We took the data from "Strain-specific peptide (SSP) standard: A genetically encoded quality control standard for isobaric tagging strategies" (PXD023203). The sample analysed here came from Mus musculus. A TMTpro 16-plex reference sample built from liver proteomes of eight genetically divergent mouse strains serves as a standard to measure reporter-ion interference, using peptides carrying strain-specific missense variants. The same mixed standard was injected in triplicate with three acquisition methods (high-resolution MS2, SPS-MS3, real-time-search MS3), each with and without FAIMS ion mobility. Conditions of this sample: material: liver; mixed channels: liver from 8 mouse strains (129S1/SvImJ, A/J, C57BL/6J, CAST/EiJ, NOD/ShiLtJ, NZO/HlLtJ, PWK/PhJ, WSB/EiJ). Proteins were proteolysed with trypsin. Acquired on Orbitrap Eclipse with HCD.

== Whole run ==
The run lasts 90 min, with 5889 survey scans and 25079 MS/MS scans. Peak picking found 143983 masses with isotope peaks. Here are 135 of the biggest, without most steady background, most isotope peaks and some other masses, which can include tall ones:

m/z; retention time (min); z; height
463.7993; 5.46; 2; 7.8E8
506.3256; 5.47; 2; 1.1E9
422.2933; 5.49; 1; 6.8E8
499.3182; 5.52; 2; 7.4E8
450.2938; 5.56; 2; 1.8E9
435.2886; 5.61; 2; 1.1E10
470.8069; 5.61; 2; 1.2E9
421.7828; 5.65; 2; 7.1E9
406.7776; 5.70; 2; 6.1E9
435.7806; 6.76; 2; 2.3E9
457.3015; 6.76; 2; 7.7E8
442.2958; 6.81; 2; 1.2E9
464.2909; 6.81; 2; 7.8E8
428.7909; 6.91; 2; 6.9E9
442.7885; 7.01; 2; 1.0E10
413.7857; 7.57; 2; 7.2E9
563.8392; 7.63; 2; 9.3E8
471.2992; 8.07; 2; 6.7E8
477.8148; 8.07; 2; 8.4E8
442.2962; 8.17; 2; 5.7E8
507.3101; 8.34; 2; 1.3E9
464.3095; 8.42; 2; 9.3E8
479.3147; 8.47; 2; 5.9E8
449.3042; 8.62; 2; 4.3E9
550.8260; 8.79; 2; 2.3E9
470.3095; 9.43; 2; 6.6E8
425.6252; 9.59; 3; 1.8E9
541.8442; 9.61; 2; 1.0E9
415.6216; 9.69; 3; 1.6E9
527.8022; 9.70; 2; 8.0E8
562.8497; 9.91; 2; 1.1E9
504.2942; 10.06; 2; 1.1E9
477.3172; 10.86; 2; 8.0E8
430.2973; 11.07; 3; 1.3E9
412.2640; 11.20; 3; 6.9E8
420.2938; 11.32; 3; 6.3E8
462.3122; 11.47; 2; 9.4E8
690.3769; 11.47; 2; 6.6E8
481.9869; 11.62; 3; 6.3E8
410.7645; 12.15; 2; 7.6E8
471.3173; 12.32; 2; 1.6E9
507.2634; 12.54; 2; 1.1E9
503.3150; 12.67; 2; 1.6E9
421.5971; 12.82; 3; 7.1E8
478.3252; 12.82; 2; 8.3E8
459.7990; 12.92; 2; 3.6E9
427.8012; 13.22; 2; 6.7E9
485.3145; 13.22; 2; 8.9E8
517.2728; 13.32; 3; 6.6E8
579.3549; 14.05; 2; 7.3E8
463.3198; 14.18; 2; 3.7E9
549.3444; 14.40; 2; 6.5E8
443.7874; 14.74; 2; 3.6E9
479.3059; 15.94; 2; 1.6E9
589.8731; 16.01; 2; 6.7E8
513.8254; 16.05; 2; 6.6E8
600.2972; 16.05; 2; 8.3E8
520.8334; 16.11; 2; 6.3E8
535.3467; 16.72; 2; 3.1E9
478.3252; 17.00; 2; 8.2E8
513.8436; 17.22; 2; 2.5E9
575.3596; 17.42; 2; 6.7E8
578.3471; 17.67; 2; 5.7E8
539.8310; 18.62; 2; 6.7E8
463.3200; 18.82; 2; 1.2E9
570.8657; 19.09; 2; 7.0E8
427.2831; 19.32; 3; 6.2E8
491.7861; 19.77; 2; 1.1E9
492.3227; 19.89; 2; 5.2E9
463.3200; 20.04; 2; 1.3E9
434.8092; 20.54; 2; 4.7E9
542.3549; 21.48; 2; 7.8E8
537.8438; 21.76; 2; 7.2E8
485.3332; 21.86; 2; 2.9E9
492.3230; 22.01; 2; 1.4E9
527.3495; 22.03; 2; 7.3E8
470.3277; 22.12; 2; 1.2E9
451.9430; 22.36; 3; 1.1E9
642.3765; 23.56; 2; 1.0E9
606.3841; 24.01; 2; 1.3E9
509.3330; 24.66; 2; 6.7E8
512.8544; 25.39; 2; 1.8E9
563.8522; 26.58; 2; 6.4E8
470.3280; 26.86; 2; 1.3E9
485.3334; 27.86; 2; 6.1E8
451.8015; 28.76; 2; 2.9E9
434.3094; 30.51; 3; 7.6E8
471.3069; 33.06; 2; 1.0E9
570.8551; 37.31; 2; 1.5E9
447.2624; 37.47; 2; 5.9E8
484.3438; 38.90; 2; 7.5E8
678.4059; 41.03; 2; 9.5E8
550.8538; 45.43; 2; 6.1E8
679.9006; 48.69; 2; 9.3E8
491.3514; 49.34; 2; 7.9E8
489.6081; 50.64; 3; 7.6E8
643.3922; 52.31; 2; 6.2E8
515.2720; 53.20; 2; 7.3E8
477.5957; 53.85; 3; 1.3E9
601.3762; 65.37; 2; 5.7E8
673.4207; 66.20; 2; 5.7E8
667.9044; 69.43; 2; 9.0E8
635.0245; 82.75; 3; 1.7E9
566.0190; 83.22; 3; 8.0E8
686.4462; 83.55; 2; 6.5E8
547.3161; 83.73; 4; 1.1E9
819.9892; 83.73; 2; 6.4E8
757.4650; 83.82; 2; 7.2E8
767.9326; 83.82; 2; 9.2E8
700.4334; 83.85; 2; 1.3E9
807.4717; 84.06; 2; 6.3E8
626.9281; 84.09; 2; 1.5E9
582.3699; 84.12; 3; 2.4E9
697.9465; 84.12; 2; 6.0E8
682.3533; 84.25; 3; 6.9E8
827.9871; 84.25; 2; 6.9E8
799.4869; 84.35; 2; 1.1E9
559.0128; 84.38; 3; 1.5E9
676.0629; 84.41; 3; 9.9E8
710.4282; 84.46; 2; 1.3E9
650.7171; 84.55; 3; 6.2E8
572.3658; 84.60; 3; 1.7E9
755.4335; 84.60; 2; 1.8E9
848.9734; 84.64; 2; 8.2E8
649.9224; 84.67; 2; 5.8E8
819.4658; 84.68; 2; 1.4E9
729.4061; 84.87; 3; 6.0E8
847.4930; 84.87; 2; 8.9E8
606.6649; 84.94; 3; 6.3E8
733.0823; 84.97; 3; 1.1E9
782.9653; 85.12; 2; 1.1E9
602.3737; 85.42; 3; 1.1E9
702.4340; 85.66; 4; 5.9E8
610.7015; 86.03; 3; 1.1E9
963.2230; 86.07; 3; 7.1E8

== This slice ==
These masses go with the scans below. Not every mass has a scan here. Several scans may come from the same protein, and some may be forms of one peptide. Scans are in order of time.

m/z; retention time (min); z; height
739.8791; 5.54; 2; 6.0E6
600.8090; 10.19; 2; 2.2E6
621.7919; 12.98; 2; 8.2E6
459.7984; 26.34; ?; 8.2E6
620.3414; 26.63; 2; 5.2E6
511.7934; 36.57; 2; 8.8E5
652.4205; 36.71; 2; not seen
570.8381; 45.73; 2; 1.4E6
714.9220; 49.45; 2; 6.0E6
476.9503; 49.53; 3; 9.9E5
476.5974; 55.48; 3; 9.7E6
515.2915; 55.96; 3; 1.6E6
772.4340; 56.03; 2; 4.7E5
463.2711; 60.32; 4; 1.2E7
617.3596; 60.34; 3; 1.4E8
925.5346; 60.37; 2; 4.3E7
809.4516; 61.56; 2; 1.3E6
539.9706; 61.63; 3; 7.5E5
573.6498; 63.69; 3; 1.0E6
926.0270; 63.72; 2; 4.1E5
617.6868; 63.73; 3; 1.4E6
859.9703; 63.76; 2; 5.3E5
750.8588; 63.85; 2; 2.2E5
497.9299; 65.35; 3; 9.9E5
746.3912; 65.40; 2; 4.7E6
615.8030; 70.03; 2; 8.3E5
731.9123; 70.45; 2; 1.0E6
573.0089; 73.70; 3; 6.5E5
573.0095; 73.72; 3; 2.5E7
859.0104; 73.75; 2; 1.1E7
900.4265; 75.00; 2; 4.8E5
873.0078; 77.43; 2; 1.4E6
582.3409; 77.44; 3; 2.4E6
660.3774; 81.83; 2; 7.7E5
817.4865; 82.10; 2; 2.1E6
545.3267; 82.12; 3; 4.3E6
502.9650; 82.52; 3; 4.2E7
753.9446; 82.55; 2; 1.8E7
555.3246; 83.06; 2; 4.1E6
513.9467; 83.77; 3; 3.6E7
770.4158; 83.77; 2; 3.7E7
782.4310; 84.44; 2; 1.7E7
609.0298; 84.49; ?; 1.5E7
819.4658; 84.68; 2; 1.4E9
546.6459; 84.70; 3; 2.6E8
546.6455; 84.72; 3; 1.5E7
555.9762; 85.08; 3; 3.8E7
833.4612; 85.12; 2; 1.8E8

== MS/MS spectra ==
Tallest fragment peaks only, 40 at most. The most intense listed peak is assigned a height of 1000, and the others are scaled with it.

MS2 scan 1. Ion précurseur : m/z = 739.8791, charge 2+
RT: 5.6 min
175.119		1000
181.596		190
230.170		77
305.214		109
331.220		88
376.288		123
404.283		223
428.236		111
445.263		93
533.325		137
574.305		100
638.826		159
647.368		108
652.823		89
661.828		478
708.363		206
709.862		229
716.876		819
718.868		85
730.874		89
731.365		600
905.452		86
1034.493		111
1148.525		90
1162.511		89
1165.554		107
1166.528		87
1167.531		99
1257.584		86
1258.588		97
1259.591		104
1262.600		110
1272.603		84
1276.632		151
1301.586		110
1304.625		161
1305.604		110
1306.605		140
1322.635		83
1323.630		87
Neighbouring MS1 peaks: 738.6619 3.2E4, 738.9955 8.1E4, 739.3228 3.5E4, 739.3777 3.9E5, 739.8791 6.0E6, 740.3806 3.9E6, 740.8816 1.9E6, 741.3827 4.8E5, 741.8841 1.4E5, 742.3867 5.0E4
Assignment: [TMTpro]-VENT[Formyl]EENRR (very likely, 90%)
What each peak is: {"175.12": "y1+", "731.37": "parent-NH3++", "404.28": "b1+", "533.33": "b2+", "376.29": "a1+", "428.24": "y3-NH3+", "1034.49": "b6+", "305.21": "tag ion", "647.37": "b3+", "574.31": "y4+", "445.26": "y3+", "652.82": "b8++", "730.87": "parent-H2O++", "331.22": "y2+", "905.45": "b5+"}

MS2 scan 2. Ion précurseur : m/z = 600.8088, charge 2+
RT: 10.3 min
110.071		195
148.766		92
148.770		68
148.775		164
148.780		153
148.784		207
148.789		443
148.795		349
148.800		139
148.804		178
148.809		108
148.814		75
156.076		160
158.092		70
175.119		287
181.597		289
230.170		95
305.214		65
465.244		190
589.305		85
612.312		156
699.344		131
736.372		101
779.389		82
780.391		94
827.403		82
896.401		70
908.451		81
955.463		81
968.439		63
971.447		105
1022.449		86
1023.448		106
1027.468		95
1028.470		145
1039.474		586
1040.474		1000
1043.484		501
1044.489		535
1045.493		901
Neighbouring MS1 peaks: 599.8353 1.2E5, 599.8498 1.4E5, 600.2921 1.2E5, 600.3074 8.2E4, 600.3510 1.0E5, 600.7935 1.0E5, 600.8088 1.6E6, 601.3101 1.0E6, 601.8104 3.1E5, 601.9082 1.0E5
Assignment: [TMTpro]-C[Carbamidomethyl]FSQQAR (very likely, 90%)
What each peak is: {"175.12": "y1+", "465.24": "b1+", "612.31": "b2+", "699.34": "b3+", "736.37": "y6+", "589.31": "y5+", "827.40": "b4+", "955.46": "b5+", "158.09": "y1-NH3+", "305.21": "tag ion"}

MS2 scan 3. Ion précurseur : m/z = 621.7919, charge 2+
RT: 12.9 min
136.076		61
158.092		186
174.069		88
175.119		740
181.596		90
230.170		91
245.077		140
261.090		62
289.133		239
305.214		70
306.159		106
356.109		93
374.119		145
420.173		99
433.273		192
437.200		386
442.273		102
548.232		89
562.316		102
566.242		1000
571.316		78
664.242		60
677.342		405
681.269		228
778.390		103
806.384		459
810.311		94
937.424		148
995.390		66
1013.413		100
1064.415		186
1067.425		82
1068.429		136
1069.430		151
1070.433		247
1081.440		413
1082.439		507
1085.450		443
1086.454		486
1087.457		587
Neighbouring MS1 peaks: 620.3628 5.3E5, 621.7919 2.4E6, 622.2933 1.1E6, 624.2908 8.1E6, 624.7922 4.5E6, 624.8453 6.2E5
Assignment: [TMTpro]-QEDEMMR (near certain, 99%)
What each peak is: {"566.24": "y4+", "175.12": "y1+", "806.38": "b4+", "677.34": "b3+", "437.20": "y3+", "289.13": "y2-NH3+", "681.27": "y5+", "433.27": "b1+", "158.09": "y1-NH3+", "937.42": "b5+", "374.12": "int(EDE)", "245.08": "int(ED)", "306.16": "y2+", "778.39": "a4+", "562.32": "b2+", "420.17": "y3-NH3+", "810.31": "y6+", "356.11": "int(EDE-H2O)", "548.23": "y4-H2O+", "305.21": "tag ion", "261.09": "int(EM)", "664.24": "y5-NH3+"}

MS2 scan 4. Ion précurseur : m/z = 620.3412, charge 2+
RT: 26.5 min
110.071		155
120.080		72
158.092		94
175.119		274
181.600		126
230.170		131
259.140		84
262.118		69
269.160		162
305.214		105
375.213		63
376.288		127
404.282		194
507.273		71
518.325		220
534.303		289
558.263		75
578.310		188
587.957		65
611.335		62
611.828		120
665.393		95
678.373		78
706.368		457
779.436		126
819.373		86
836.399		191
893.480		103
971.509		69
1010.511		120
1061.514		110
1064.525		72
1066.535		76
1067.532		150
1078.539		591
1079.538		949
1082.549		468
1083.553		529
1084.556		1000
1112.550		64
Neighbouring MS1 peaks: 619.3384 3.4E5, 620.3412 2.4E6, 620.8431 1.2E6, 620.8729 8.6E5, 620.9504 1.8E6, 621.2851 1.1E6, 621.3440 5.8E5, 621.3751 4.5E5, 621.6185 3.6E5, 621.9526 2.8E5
Assignment: [TMTpro]-VNFNNATR (near certain, 99%)
What each peak is: {"175.12": "y1+", "518.33": "b2+", "404.28": "b1+", "836.40": "y7+", "376.29": "a1+", "779.44": "b4+", "611.83": "parent-NH3++", "305.21": "tag ion", "893.48": "b5+", "665.39": "b3+", "158.09": "y1-NH3+", "819.37": "y7-NH3+", "259.14": "y2-NH3+", "558.26": "y5-NH3+", "120.08": "immonium F", "611.34": "parent-H2O++"}

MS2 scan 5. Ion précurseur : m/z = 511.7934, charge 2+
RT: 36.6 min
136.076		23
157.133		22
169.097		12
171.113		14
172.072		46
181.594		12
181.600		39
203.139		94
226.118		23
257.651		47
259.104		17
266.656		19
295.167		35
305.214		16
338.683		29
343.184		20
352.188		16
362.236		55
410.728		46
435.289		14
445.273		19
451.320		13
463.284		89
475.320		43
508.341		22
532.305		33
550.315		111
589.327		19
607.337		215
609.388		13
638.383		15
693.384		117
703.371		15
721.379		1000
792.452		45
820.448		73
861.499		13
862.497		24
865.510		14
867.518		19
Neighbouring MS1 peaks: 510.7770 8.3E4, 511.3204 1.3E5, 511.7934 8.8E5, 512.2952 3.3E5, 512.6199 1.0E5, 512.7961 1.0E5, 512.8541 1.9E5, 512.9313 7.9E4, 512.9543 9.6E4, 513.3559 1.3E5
Assignment: [TMTpro]-GTSGNVAL (near certain, 99%)
What each peak is: {"721.38": "b5+", "607.34": "b4+", "693.38": "a5+", "550.32": "b3+", "203.14": "y2+", "463.28": "b2+", "820.45": "b6+", "362.24": "b1+", "172.07": "int(GN)", "792.45": "a6+", "532.31": "b3-H2O+", "589.33": "b4-H2O+", "445.27": "b2-H2O+", "259.10": "int(SGN)", "305.21": "tag ion", "703.37": "b5-H2O+", "435.29": "a2+", "171.11": "int(VA)"}

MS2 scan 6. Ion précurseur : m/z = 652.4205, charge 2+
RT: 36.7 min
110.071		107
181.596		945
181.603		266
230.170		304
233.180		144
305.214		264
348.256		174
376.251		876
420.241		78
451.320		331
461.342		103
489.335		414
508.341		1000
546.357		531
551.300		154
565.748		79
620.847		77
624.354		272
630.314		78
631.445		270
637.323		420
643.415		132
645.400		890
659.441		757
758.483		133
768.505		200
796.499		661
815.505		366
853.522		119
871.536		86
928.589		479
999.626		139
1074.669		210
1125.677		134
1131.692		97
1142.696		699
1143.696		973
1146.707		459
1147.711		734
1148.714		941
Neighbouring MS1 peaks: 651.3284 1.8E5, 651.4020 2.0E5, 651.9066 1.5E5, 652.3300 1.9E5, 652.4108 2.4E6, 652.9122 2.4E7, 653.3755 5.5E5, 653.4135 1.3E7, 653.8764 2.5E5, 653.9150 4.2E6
Assignment: [TMTpro]-ALGLHGK[TMTpro] (near certain, 99%)
What each peak is: {"508.34": "y2+", "645.40": "y3+", "376.25": "b1+", "659.44": "b4+", "796.50": "b5+", "546.36": "b3+", "928.59": "y6+", "489.34": "b2+", "815.51": "y5+", "451.32": "y1+", "631.45": "a4+", "305.21": "tag ion", "768.51": "a5+", "348.26": "a1+", "758.48": "y4+", "643.42": "parent-H2O++", "853.52": "b6+", "110.07": "immonium H", "461.34": "a2+"}

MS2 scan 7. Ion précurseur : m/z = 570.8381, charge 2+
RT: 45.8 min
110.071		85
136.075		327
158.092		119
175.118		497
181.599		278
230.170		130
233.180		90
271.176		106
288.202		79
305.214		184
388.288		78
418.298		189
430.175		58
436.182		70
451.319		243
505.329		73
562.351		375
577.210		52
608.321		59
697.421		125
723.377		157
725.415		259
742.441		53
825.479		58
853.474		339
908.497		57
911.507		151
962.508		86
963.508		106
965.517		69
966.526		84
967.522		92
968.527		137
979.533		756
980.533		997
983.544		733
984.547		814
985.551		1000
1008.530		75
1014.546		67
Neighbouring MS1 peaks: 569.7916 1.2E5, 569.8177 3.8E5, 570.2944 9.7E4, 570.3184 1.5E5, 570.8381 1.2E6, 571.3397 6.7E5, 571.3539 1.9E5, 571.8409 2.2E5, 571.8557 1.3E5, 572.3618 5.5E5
Assignment: [TMTpro]-LSGYQLR (very likely, 90%)
What each peak is: {"175.12": "y1+", "562.35": "b3+", "853.47": "b5+", "136.08": "immonium Y", "725.42": "b4+", "418.30": "b1+", "305.21": "tag ion", "723.38": "y6+", "697.42": "a4+", "158.09": "y1-NH3+", "271.18": "y2-NH3+", "288.20": "y2+", "505.33": "b2+", "436.18": "int(SGYQ)", "825.48": "a5+"}

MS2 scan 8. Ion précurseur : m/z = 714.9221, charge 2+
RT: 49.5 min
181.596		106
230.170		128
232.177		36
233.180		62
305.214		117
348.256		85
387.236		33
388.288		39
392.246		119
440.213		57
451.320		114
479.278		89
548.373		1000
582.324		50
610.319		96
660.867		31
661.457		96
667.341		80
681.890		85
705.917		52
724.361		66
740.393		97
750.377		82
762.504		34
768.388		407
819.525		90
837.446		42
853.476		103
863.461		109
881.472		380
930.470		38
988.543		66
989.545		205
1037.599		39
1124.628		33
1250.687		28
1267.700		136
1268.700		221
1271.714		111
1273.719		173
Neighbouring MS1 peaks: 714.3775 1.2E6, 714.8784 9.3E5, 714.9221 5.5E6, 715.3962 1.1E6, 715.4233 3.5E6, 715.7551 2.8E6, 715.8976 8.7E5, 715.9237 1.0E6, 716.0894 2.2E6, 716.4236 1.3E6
Assignment: [TMTpro]-SSMGTLPK[TMTpro] (near certain, 99%)
What each peak is: {"548.37": "y2+", "768.39": "b5+", "881.47": "b6+", "392.25": "b1+", "305.21": "tag ion", "451.32": "y1+", "863.46": "b6-H2O+", "853.48": "a6+", "740.39": "a5+", "610.32": "b3+", "661.46": "y3+", "819.53": "y5+", "479.28": "b2+", "750.38": "b5-H2O+", "667.34": "b4+", "705.92": "parent-H2O++", "582.32": "a3+", "1037.60": "y7+", "762.50": "y4+"}

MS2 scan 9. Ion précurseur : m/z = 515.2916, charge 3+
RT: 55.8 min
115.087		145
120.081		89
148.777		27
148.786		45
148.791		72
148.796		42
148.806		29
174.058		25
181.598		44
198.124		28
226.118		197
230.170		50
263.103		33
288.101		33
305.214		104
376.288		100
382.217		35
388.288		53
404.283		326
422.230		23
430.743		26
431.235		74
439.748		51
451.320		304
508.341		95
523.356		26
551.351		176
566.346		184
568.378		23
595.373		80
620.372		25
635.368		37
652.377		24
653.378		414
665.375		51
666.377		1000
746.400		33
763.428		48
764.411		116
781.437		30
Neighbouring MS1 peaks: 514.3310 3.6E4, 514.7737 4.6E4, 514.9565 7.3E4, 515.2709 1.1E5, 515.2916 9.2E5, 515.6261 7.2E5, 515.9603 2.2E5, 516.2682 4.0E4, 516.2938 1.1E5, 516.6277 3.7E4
Assignment: [TMTpro]-VFDPQSDK[TMTpro] (near certain, 99%)
What each peak is: {"666.38": "b3+", "653.38": "y3+", "404.28": "b1+", "451.32": "y1+", "226.12": "int(PQ)", "566.35": "y2+", "551.35": "b2+", "764.41": "y4-NH3+", "305.21": "tag ion", "376.29": "a1+", "120.08": "immonium F", "431.24": "y5-NH3++", "439.75": "y5++", "763.43": "b4+", "635.37": "y3-H2O+", "382.22": "y4-H2O++", "263.10": "int(FD)", "781.44": "y4+", "198.12": "int(PQ-CO)", "523.36": "a2+", "430.74": "y5-H2O++"}

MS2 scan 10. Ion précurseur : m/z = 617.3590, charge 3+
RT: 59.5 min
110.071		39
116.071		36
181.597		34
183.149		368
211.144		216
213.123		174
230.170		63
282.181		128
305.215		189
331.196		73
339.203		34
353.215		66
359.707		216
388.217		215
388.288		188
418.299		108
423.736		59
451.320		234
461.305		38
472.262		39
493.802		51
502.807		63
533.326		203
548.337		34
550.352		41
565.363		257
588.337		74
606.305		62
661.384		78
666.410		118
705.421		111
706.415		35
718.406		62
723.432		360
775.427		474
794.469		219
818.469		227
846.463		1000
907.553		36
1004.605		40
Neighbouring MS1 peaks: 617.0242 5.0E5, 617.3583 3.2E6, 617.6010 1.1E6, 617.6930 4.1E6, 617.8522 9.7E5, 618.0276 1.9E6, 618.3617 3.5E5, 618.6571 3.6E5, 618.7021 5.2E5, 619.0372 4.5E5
Assignment: [TMTpro]-LDQGGAPLAGTNK[TMTpro] (near certain, 99%)
What each peak is: {"846.46": "b6+", "775.43": "b5+", "183.15": "int(PL-CO)", "723.43": "y4+", "565.36": "y2+", "451.32": "y1+", "818.47": "a6+", "794.47": "y5+", "211.14": "int(PL)", "533.33": "b2+", "305.22": "tag ion", "282.18": "int(APL)", "666.41": "y3+", "705.42": "y4-H2O+", "418.30": "b1+", "661.38": "b3+", "353.22": "y4-H2O++", "502.81": "y7++", "718.41": "b4+", "493.80": "y7-H2O++", "1004.61": "y7+", "907.55": "y6+", "706.42": "y4-H2O+ iso1", "339.20": "int(GAPL)", "548.34": "y2-NH3+"}

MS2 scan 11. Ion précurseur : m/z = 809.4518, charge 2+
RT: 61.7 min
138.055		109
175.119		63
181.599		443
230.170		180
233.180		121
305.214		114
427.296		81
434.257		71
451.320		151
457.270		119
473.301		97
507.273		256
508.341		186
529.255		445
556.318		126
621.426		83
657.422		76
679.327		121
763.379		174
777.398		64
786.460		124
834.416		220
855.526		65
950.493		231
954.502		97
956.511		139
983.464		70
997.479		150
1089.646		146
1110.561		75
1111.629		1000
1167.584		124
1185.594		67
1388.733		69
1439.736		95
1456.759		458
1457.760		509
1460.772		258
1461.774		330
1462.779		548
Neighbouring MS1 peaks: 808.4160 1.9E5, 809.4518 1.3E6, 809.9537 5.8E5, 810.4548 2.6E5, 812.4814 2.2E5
Assignment: [TMTpro]-ET[Formyl]AEAYLGK[TMTpro] (very likely, 85%)
What each peak is: {"834.42": "b5+", "508.34": "y2+", "763.38": "b4+", "451.32": "y1+", "997.48": "b6+", "1167.58": "b8+", "305.21": "tag ion", "621.43": "y3+", "1110.56": "b7+", "434.26": "b1+", "855.53": "y5+"}

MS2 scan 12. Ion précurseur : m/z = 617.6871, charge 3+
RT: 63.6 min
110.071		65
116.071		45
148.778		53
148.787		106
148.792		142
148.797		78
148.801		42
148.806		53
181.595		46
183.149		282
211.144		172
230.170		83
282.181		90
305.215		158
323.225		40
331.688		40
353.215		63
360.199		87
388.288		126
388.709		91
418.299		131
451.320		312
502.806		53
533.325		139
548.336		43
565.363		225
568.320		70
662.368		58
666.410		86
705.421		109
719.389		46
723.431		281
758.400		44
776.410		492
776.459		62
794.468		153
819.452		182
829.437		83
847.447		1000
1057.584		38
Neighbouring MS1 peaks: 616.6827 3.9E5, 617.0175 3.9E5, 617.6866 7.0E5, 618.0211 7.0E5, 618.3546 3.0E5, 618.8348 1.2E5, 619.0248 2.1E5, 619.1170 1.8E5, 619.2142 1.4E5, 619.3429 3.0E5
Compared with scan 10, this peptide measures about 0.98 Da heavier. The peaks in common include that scan's b1+, b2+, y1+, y2+, y3+, y4+, y5+ and y7++. Shifted by that mass: scan 10's b3+ to 662.37, b4+ to 719.39, b5+ to 776.41, b6+ to 847.45.
Assignment: [TMTpro]-LDQ[Deamidated]GGAPLAGTNK[TMTpro] (near certain, 99%)
What each peak is: {"847.45": "b6+", "776.41": "b5+", "451.32": "y1+", "183.15": "int(PL-CO)", "723.43": "y4+", "565.36": "y2+", "819.45": "a6+", "211.14": "int(PL)", "305.22": "tag ion", "794.47": "y5+", "533.33": "b2+", "418.30": "b1+", "705.42": "y4-H2O+", "282.18": "int(APL)", "666.41": "y3+", "829.44": "b6-H2O+", "353.22": "y4-H2O++", "776.46": "y5-H2O+", "662.37": "b3+", "502.81": "y7++", "719.39": "b4+", "758.40": "b5-H2O+", "548.34": "y2-NH3+", "1057.58": "b8+"}

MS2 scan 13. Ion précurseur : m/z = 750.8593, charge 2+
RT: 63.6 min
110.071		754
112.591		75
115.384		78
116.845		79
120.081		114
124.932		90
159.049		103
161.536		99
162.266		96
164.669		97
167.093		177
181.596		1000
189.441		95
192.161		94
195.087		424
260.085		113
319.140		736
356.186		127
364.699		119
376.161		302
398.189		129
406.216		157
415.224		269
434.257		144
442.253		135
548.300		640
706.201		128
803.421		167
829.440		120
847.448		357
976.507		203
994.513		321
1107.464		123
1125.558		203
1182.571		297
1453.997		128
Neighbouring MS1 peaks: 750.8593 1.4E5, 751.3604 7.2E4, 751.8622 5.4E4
Assignment: [TMTpro]-ENPTTFMGHY (near certain, 99%)
What each peak is: {"110.07": "immonium H", "319.14": "y2+", "548.30": "b2+", "195.09": "int(GH)", "847.45": "b5+", "994.51": "b6+", "376.16": "y3+", "1182.57": "b8+", "1125.56": "b7+", "976.51": "b6-H2O+", "167.09": "int(GH-CO)", "434.26": "b1+", "829.44": "b5-H2O+", "120.08": "immonium F"}

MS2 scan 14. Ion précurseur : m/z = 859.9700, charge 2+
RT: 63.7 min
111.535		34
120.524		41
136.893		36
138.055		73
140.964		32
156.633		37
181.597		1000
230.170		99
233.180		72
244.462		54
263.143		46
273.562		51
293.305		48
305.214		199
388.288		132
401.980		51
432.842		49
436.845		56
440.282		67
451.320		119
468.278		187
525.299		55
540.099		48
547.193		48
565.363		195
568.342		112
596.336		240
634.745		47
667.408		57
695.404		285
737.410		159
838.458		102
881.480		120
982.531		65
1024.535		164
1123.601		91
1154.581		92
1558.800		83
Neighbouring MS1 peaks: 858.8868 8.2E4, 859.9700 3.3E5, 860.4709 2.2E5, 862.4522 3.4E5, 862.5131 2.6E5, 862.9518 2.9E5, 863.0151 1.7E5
Assignment: [TMTpro]-YGAVWTGDNK[TMTpro] (near certain, 99%)
What each peak is: {"695.40": "b4+", "596.34": "b3+", "305.21": "tag ion", "565.36": "y2+", "468.28": "b1+", "1024.54": "y6+", "737.41": "y4+", "881.48": "b5+", "451.32": "y1+", "568.34": "a3+", "838.46": "y5+", "1154.58": "b8+", "1123.60": "y7+", "440.28": "a1+", "982.53": "b6+", "667.41": "a4+", "525.30": "b2+"}

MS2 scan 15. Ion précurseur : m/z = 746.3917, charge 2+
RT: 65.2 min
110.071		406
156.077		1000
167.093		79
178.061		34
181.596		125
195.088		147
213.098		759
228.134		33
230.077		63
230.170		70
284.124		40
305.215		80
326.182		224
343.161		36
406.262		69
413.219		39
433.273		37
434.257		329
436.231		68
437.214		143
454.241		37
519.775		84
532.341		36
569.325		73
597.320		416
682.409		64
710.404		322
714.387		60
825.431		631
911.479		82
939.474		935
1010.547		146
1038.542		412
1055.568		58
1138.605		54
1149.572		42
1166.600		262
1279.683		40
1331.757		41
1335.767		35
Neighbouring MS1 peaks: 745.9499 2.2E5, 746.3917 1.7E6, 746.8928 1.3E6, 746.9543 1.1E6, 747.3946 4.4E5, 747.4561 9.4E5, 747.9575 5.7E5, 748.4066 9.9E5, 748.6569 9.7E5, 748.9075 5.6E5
Assignment: [TMTpro]-EYLDNVQLGH (near certain, 99%)
What each peak is: {"156.08": "y1+", "939.47": "b5+", "213.10": "y2+", "825.43": "b4+", "597.32": "b2+", "1038.54": "b6+", "110.07": "immonium H", "434.26": "b1+", "710.40": "b3+", "1166.60": "b7+", "326.18": "y3+", "195.09": "y2-H2O+", "1010.55": "a6+", "437.21": "y4-NH3+", "911.48": "a5+", "305.22": "tag ion", "569.33": "a2+", "406.26": "a1+", "436.23": "y4-H2O+", "682.41": "a3+", "230.08": "int(DN)", "1138.61": "a7+", "1149.57": "b7-NH3+", "1279.68": "b8+", "454.24": "y4+", "343.16": "int(LDN)", "228.13": "int(VQ)"}

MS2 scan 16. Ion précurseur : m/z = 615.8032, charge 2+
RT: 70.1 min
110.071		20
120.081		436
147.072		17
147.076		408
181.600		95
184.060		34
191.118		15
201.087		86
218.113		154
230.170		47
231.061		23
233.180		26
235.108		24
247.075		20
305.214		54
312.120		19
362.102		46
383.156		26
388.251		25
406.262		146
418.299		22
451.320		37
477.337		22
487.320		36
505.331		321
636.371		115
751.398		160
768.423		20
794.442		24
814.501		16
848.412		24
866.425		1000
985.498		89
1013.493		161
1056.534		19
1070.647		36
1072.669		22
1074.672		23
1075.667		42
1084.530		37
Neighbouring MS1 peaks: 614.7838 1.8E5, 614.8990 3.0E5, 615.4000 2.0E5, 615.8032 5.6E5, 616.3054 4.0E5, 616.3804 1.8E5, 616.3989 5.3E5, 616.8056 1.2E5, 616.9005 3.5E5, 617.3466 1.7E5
Assignment: [TMTpro]-TVMDDFAQ (near certain, 99%)
What each peak is: {"866.43": "b5+", "120.08": "immonium F", "147.08": "y1+", "505.33": "b2+", "1013.49": "b6+", "751.40": "b4+", "218.11": "y2+", "406.26": "b1+", "636.37": "b3+", "985.50": "a6+", "201.09": "y2-NH3+", "305.21": "tag ion", "362.10": "int(MDD)", "1084.53": "b7+", "487.32": "b2-H2O+", "848.41": "b5-H2O+", "231.06": "int(DD)", "477.34": "a2+", "247.08": "int(MD)", "1056.53": "a7+"}

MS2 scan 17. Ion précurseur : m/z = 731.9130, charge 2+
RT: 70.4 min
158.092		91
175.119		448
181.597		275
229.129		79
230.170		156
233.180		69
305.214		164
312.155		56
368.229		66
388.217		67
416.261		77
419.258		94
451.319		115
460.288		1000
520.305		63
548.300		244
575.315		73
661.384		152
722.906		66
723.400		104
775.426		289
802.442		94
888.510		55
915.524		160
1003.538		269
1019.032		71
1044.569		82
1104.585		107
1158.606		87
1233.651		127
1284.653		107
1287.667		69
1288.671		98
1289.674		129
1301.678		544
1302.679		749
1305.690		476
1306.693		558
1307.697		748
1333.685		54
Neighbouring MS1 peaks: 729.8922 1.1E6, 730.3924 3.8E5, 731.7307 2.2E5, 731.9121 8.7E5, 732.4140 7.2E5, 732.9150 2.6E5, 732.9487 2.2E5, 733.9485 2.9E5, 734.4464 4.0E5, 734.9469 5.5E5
Assignment: [TMTpro]-NEINIDTLAR (near certain, 99%)
What each peak is: {"460.29": "y4+", "175.12": "y1+", "775.43": "b4+", "1003.54": "b6+", "548.30": "b2+", "305.21": "tag ion", "915.52": "y8+", "661.38": "b3+", "1104.59": "b7+", "723.40": "parent-NH3++", "419.26": "b1+", "802.44": "y7+", "158.09": "y1-NH3+", "1044.57": "y9+", "229.13": "y2-NH3+", "575.32": "y5+", "722.91": "parent-H2O++", "520.31": "a2+", "888.51": "b5+"}

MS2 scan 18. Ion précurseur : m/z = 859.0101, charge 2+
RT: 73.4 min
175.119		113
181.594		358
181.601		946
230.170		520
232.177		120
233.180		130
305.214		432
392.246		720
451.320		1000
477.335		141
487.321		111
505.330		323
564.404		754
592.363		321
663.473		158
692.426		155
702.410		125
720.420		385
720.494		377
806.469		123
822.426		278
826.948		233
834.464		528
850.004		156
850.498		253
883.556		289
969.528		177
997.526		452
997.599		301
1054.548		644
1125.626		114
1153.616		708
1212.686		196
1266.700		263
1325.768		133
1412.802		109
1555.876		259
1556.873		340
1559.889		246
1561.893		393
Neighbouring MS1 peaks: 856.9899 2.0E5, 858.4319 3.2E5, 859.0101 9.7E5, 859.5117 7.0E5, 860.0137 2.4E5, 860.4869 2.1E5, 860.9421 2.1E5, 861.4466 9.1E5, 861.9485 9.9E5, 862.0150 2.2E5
Assignment: [TMTpro]-SLSQNYGVLK[TMTpro] (near certain, 99%)
What each peak is: {"451.32": "y1+", "564.40": "y2+", "392.25": "b1+", "1153.62": "b8+", "1054.55": "b7+", "834.46": "b5+", "997.53": "b6+", "305.21": "tag ion", "720.42": "b4+", "720.49": "y4+", "505.33": "b2+", "592.36": "b3+", "997.60": "y6+", "883.56": "y5+", "1266.70": "b9+", "850.50": "parent-NH3++", "1212.69": "y8+", "969.53": "a6+", "663.47": "y3+", "850.00": "parent-H2O++", "692.43": "a4+", "477.34": "a2+", "1325.77": "y9+", "702.41": "b4-H2O+", "806.47": "a5+", "1125.63": "a8+", "487.32": "b2-H2O+"}

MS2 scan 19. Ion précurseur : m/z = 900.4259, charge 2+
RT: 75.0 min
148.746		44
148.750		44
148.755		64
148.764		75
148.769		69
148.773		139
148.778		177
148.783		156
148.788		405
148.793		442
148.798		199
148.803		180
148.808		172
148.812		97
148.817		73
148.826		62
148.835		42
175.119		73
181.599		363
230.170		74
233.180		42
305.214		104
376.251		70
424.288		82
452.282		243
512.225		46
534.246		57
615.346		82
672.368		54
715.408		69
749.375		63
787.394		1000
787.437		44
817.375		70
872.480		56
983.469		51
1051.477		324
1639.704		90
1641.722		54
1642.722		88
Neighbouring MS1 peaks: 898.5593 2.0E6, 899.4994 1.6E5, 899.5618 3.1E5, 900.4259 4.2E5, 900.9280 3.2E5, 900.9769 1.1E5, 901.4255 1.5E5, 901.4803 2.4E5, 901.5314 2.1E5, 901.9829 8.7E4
Assignment: [TMTpro]-ASNGDSFPWNNMR (very likely, 90%)
What each peak is: {"1051.48": "y8+", "305.21": "tag ion", "175.12": "y1+", "817.38": "y6+", "376.25": "b1+", "749.38": "b5+", "534.25": "y4+", "983.47": "b7+"}

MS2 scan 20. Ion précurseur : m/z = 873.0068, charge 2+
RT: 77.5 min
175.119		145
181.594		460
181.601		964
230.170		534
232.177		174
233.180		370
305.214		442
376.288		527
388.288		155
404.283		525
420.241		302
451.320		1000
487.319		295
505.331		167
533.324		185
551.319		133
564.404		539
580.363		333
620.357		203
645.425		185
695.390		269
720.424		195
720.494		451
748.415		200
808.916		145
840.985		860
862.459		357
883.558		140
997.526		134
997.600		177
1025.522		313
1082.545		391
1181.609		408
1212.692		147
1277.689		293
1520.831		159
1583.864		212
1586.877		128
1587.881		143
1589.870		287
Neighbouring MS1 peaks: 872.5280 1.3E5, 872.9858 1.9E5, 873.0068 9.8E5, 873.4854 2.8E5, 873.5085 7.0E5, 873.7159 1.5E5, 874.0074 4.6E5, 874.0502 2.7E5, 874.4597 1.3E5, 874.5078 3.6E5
Against scan 18, the neutral mass is about 27.99 Da heavier. Shared peaks include scan 18's y1+, y2+, y4+, y5+, y6+ and y8+. Moved by the same mass: scan 18's b1+ to 420.24, b2+ to 533.32, b3+ to 620.36, b4+ to 748.42, b5+ to 862.46.
Assignment: [TMTpro]-S[Formyl]LSQNYGVLK[TMTpro] (very likely, 90%)
What each peak is: {"451.32": "y1+", "564.40": "y2+", "720.49": "y4+", "305.21": "tag ion", "1181.61": "b8+", "1082.55": "b7+", "862.46": "b5+", "1025.52": "b6+", "420.24": "b1+", "620.36": "b3+", "748.42": "b4+", "720.42": "a4+", "533.32": "b2+", "997.60": "y6+", "505.33": "a2+", "1212.69": "y8+", "883.56": "y5+", "997.53": "a6+"}

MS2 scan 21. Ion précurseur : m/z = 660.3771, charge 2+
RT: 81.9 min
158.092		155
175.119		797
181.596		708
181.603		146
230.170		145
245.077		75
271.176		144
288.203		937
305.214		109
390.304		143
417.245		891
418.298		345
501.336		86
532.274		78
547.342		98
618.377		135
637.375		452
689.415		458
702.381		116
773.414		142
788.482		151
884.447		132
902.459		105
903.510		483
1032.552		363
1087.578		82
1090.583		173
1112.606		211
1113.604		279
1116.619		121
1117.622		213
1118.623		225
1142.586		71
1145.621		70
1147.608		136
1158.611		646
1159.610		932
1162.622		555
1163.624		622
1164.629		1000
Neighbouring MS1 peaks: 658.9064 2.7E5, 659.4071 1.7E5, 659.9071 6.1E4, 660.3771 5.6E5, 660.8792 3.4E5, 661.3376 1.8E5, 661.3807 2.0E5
Assignment: [TMTpro]-LT[Formyl]AAVDELR (very likely, 90%)
What each peak is: {"288.20": "y2+", "417.25": "y3+", "175.12": "y1+", "903.51": "b6+", "689.42": "b4+", "1032.55": "b7+", "418.30": "b1+", "158.09": "y1-NH3+", "788.48": "b5+", "271.18": "y2-NH3+", "390.30": "a1+", "773.41": "y7+", "618.38": "b3+", "884.45": "y8-H2O+", "702.38": "y6+", "305.21": "tag ion", "902.46": "y8+", "547.34": "b2+", "532.27": "y4+", "245.08": "int(DE)"}

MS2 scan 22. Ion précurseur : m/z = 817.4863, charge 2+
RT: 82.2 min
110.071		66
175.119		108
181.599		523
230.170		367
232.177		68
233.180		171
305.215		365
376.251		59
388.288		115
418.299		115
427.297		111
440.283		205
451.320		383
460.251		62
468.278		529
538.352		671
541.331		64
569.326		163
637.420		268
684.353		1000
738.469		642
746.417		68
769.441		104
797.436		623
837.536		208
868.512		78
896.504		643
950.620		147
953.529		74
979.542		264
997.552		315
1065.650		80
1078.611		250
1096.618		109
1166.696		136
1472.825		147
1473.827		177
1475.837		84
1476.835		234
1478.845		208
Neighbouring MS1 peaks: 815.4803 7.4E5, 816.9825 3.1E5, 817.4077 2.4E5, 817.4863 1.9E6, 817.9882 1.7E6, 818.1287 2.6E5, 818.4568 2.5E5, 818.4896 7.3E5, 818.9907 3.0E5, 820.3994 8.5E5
Assignment: [TMTpro]-YTDLVTVSK[TMTpro] (near certain, 99%)
What each peak is: {"684.35": "b3+", "538.35": "y2+", "896.50": "b5+", "738.47": "y4+", "797.44": "b4+", "468.28": "b1+", "451.32": "y1+", "305.22": "tag ion", "997.55": "b6+", "637.42": "y3+", "979.54": "b6-H2O+", "1078.61": "b7-H2O+", "837.54": "y5+", "440.28": "a1+", "569.33": "b2+", "950.62": "y6+", "1166.70": "y8+", "1096.62": "b7+", "769.44": "a4+", "1065.65": "y7+", "868.51": "a5+", "541.33": "a2+"}

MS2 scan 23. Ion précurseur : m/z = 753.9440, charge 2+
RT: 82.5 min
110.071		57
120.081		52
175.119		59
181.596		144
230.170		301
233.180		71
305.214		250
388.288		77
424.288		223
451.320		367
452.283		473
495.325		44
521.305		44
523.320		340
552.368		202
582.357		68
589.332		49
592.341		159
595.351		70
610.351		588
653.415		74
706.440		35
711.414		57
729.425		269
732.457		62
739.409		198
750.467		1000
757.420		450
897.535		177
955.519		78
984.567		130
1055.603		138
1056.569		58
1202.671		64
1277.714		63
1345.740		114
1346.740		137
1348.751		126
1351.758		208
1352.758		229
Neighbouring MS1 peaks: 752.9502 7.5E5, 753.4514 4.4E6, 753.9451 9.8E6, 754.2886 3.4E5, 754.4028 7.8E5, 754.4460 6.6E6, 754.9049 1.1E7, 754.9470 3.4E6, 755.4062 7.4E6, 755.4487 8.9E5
Assignment: [TMTpro]-FASFPTTK[TMTpro] (near certain, 99%)
What each peak is: {"750.47": "y4+", "610.35": "b3+", "452.28": "b1+", "757.42": "b4+", "451.32": "y1+", "523.32": "b2+", "729.43": "a4+", "305.21": "tag ion", "424.29": "a1+", "552.37": "y2+", "739.41": "b4-H2O+", "897.54": "y5+", "592.34": "b3-H2O+", "1055.60": "y7+", "984.57": "y6+", "955.52": "b6+", "653.42": "y3+", "582.36": "a3+", "732.46": "y4-H2O+", "1056.57": "b7+", "120.08": "immonium F", "495.33": "a2+"}

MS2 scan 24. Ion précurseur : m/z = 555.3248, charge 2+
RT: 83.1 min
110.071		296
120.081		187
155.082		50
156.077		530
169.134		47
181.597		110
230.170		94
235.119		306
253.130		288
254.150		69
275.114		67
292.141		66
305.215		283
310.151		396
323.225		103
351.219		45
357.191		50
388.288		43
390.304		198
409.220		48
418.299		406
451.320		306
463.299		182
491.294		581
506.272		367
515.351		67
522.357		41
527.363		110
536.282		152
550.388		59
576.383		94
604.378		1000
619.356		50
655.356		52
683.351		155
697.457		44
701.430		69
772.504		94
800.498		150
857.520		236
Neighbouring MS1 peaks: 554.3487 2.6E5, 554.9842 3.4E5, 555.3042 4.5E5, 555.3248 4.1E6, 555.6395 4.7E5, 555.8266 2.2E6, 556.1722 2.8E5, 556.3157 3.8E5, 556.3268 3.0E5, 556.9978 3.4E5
Assignment: [TMTpro]-WLPVGPH (near certain, 99%)
What each peak is: {"604.38": "b2+", "491.29": "b1+", "156.08": "y1+", "310.15": "y3+", "506.27": "y5+", "235.12": "y2-H2O+", "110.07": "immonium H", "253.13": "y2+", "305.22": "tag ion", "857.52": "b5+", "463.30": "a1+", "800.50": "b4+", "576.38": "a2+", "772.50": "a4+", "254.15": "int(PVG)", "701.43": "b3+", "292.14": "y3-H2O+", "619.36": "y6+", "155.08": "int(GP)", "409.22": "y4+"}

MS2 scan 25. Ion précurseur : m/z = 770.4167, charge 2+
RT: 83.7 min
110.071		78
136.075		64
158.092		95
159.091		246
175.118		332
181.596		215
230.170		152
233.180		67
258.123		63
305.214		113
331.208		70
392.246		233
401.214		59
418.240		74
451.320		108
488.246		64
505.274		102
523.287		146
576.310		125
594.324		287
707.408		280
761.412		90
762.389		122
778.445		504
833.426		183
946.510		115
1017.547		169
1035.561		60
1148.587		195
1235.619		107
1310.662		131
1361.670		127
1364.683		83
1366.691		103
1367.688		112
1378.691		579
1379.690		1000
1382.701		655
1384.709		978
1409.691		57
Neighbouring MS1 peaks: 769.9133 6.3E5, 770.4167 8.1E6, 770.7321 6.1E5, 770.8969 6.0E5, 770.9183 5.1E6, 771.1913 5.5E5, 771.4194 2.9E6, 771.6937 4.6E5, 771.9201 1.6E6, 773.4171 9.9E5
Assignment: [TMTpro]-SMALAWASSGVR (near certain, 99%)
What each peak is: {"778.45": "b5+", "175.12": "y1+", "594.32": "b3+", "707.41": "b4+", "159.09": "immonium W", "392.25": "b1+", "1148.59": "y11+", "833.43": "y8+", "1017.55": "y10+", "523.29": "b2+", "576.31": "y6+", "762.39": "y7+", "946.51": "y9+", "305.21": "tag ion", "505.27": "y5+", "158.09": "y1-NH3+", "761.41": "parent-H2O++", "418.24": "y4+", "331.21": "y3+", "488.25": "y5-NH3+", "258.12": "int(AW)", "1035.56": "b7+", "401.21": "y4-NH3+"}

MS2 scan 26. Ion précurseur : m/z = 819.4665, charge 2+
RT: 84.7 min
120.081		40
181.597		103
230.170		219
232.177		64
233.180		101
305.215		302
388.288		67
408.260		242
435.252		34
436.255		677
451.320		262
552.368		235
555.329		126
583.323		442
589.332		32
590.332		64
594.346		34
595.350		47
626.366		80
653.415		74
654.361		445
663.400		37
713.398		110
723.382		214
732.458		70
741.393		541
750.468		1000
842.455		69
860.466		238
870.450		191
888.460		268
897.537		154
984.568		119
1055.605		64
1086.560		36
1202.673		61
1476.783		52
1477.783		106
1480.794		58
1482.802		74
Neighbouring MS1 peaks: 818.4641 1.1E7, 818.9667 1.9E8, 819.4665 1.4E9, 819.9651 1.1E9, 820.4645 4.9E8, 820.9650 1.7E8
Against scan 23, the neutral mass is about 131.05 Da heavier. Recurring here: that scan's y1+, y2+, y3+, y4+, y5+, y6+ and y7+. Shifted by that mass: scan 23's b1+ to 583.32 (b2+ here), b2+ to 654.36 (b3+ here), b3+ to 741.39 (b4+ here), b4+ to 888.46 (b5+ here), b6+ to 1086.56 (b7+ here).
Assignment: [TMTpro]-MFASFPTTK[TMTpro] (near certain, 99%)
What each peak is: {"750.47": "y4+", "436.26": "b1+", "741.39": "b4+", "654.36": "b3+", "583.32": "b2+", "305.22": "tag ion", "888.46": "b5+", "451.32": "y1+", "408.26": "a1+", "860.47": "a5+", "552.37": "y2+", "723.38": "b4-H2O+", "870.45": "b5-H2O+", "897.54": "y5+", "555.33": "a2+", "984.57": "y6+", "713.40": "a4+", "626.37": "a3+", "653.42": "y3+", "732.46": "y4-H2O+", "1055.61": "y7+", "1202.67": "y8+", "120.08": "immonium F", "1086.56": "b7+"}

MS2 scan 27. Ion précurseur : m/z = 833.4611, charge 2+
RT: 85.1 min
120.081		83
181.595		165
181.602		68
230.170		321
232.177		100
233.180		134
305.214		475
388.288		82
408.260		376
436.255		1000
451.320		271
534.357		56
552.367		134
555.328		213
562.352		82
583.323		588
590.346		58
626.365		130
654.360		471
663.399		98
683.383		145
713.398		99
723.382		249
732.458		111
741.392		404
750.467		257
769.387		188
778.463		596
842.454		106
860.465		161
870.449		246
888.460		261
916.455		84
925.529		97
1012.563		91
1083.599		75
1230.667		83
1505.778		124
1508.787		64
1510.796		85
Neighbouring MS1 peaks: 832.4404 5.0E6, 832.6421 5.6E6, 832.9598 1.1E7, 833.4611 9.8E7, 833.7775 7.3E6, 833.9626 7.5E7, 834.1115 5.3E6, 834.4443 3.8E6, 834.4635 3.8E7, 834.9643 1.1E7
Compared with scan 26, the neutral mass is about 27.99 Da heavier. Recurring here: that scan's b1+, b2+, b3+, b4+, b5+, y1+ and y2+. Shifted by that mass: scan 26's y4+ to 778.46, y5+ to 925.53, y6+ to 1012.56, y7+ to 1083.60, y8+ to 1230.67.
Assignment: [TMTpro]-MFASFPT[Formyl]TK[TMTpro] (very likely, 85%)
What each peak is: {"436.26": "b1+", "778.46": "y4+", "583.32": "b2+", "305.21": "tag ion", "654.36": "b3+", "741.39": "b4+", "408.26": "a1+", "451.32": "y1+", "888.46": "b5+", "723.38": "b4-H2O+", "870.45": "b5-H2O+", "555.33": "a2+", "860.47": "a5+", "552.37": "y2+", "626.37": "a3+", "713.40": "a4+", "663.40": "y3-H2O+", "925.53": "y5+", "1012.56": "y6+", "120.08": "immonium F", "1230.67": "y8+", "1083.60": "y7+", "534.36": "y2-H2O+"}

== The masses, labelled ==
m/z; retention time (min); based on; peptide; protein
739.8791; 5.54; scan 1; [TMTpro]-VENT[Formyl]EENRR; Aldob (or a close relative)
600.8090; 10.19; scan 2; [TMTpro]-C[Carbamidomethyl]FSQQAR; Bbox1
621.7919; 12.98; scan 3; [TMTpro]-QEDEMMR; Arpc3
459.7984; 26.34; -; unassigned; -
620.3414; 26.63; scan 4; [TMTpro]-VNFNNATR; Bbox1
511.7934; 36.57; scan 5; [TMTpro]-GTSGNVAL; Tmt1b
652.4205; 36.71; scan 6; [TMTpro]-ALGLHGK[TMTpro]; Abcd3
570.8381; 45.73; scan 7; [TMTpro]-LSGYQLR; Emc1 (or a close relative)
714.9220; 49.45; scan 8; [TMTpro]-SSMGTLPK[TMTpro]; Hmgcl
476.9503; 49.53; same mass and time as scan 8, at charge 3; [TMTpro]-SSMGTLPK[TMTpro]; Hmgcl
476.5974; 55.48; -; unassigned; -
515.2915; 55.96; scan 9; [TMTpro]-VFDPQSDK[TMTpro]; Arpc3
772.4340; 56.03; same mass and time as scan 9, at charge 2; [TMTpro]-VFDPQSDK[TMTpro]; Arpc3
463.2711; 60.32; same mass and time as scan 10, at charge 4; [TMTpro]-LDQGGAPLAGTNK[TMTpro]; Aldob
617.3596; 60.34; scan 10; [TMTpro]-LDQGGAPLAGTNK[TMTpro]; Aldob
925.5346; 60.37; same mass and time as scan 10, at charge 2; [TMTpro]-LDQGGAPLAGTNK[TMTpro]; Aldob
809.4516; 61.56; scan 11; [TMTpro]-ET[Formyl]AEAYLGK[TMTpro]; Hspa5
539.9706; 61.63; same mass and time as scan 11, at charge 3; [TMTpro]-ET[Formyl]AEAYLGK[TMTpro]; Hspa5
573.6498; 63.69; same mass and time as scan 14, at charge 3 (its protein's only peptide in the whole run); [TMTpro]-YGAVWTGDNK[TMTpro]; Ganc (rests on one peptide)
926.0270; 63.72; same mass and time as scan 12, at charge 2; [TMTpro]-LDQ[Deamidated]GGAPLAGTNK[TMTpro]; Aldob
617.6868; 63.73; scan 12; [TMTpro]-LDQ[Deamidated]GGAPLAGTNK[TMTpro]; Aldob
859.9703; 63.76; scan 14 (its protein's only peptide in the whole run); [TMTpro]-YGAVWTGDNK[TMTpro]; Ganc (rests on one peptide)
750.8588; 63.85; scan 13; [TMTpro]-ENPTTFMGHY; Alb
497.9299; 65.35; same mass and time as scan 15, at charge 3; [TMTpro]-EYLDNVQLGH; Abcd3
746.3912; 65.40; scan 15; [TMTpro]-EYLDNVQLGH; Abcd3
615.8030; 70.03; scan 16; [TMTpro]-TVMDDFAQ; Alb
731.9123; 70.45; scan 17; [TMTpro]-NEINIDTLAR; Emc1
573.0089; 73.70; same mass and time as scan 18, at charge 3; [TMTpro]-SLSQNYGVLK[TMTpro]; Prdx2
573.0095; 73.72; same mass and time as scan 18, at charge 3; [TMTpro]-SLSQNYGVLK[TMTpro]; Prdx2
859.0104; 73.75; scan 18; [TMTpro]-SLSQNYGVLK[TMTpro]; Prdx2
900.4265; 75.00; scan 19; [TMTpro]-ASNGDSFPWNNMR; Erap1
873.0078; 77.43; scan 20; [TMTpro]-S[Formyl]LSQNYGVLK[TMTpro]; Prdx2
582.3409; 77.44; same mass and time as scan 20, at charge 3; [TMTpro]-S[Formyl]LSQNYGVLK[TMTpro]; Prdx2
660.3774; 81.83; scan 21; [TMTpro]-LT[Formyl]AAVDELR; Pecr
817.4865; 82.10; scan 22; [TMTpro]-YTDLVTVSK[TMTpro]; Iqgap2
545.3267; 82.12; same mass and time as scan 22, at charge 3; [TMTpro]-YTDLVTVSK[TMTpro]; Iqgap2
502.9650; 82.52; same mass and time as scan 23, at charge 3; [TMTpro]-FASFPTTK[TMTpro]; Hba (or a close relative)
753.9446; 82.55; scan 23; [TMTpro]-FASFPTTK[TMTpro]; Hba (or a close relative)
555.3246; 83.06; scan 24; [TMTpro]-WLPVGPH; Tmt1b
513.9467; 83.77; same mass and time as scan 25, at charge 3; [TMTpro]-SMALAWASSGVR; Pecr
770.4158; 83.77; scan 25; [TMTpro]-SMALAWASSGVR; Pecr
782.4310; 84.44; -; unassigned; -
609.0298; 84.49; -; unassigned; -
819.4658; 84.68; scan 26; [TMTpro]-MFASFPTTK[TMTpro]; Hba (or a close relative)
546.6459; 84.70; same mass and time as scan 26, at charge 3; [TMTpro]-MFASFPTTK[TMTpro]; Hba (or a close relative)
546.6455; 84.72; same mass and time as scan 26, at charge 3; [TMTpro]-MFASFPTTK[TMTpro]; Hba (or a close relative)
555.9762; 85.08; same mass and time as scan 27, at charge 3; [TMTpro]-MFASFPT[Formyl]TK[TMTpro]; Hba (or a close relative)
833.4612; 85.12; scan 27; [TMTpro]-MFASFPT[Formyl]TK[TMTpro]; Hba (or a close relative)

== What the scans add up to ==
- Scans 1, 10 and 12: 2 peptides of Fructose-bisphosphate aldolase B (Aldob, Q91Y97). These scans cover residues 49-57 and 109-121 of its 364 residues. 1 of the peptides could also come from a close relative.
- Scans 2 and 4: 2 peptides of Gamma-butyrobetaine dioxygenase (Bbox1, Q924Y0). These scans cover residues 95-101 and 289-296 of its 387 residues.
- Scans 3 and 9: 2 peptides of Actin-related protein 2/3 complex subunit 3 (Arpc3, Q9JM76). These scans cover residues 124-130 and 148-155 of its 178 residues.
- Scans 5 and 24: 2 peptides of Thiol S-methyltransferase TMT1B (Tmt1b, Q9DD20). These scans cover residues 67-74 and 231-237 of its 244 residues.
- Scans 6 and 15: 2 peptides of ATP-binding cassette sub-family D member 3 (Abcd3, P55096). These scans cover residues 32-38 and 544-553 of its 659 residues.
- Scans 7 and 17: 2 peptides of ER membrane protein complex subunit 1 (Emc1, Q8C7X2). These scans cover residues 522-531 and 685-691 of its 997 residues. 1 of the peptides could also come from a close relative.
- Scans 13 and 16: 2 peptides of Albumin (Alb, P07724). These scans cover residues 153-162 and 570-577 of its 608 residues.
- Scans 21 and 25: 2 peptides of Peroxisomal trans-2-enoyl-CoA reductase (Pecr, Q99MZ7). These scans cover residues 55-63 and 184-195 of its 303 residues.
- Scans 23, 26 and 27: 2 peptides of Hemoglobin subunit alpha (Hba, P01942). These scans cover residues 33-41 of its 142 residues.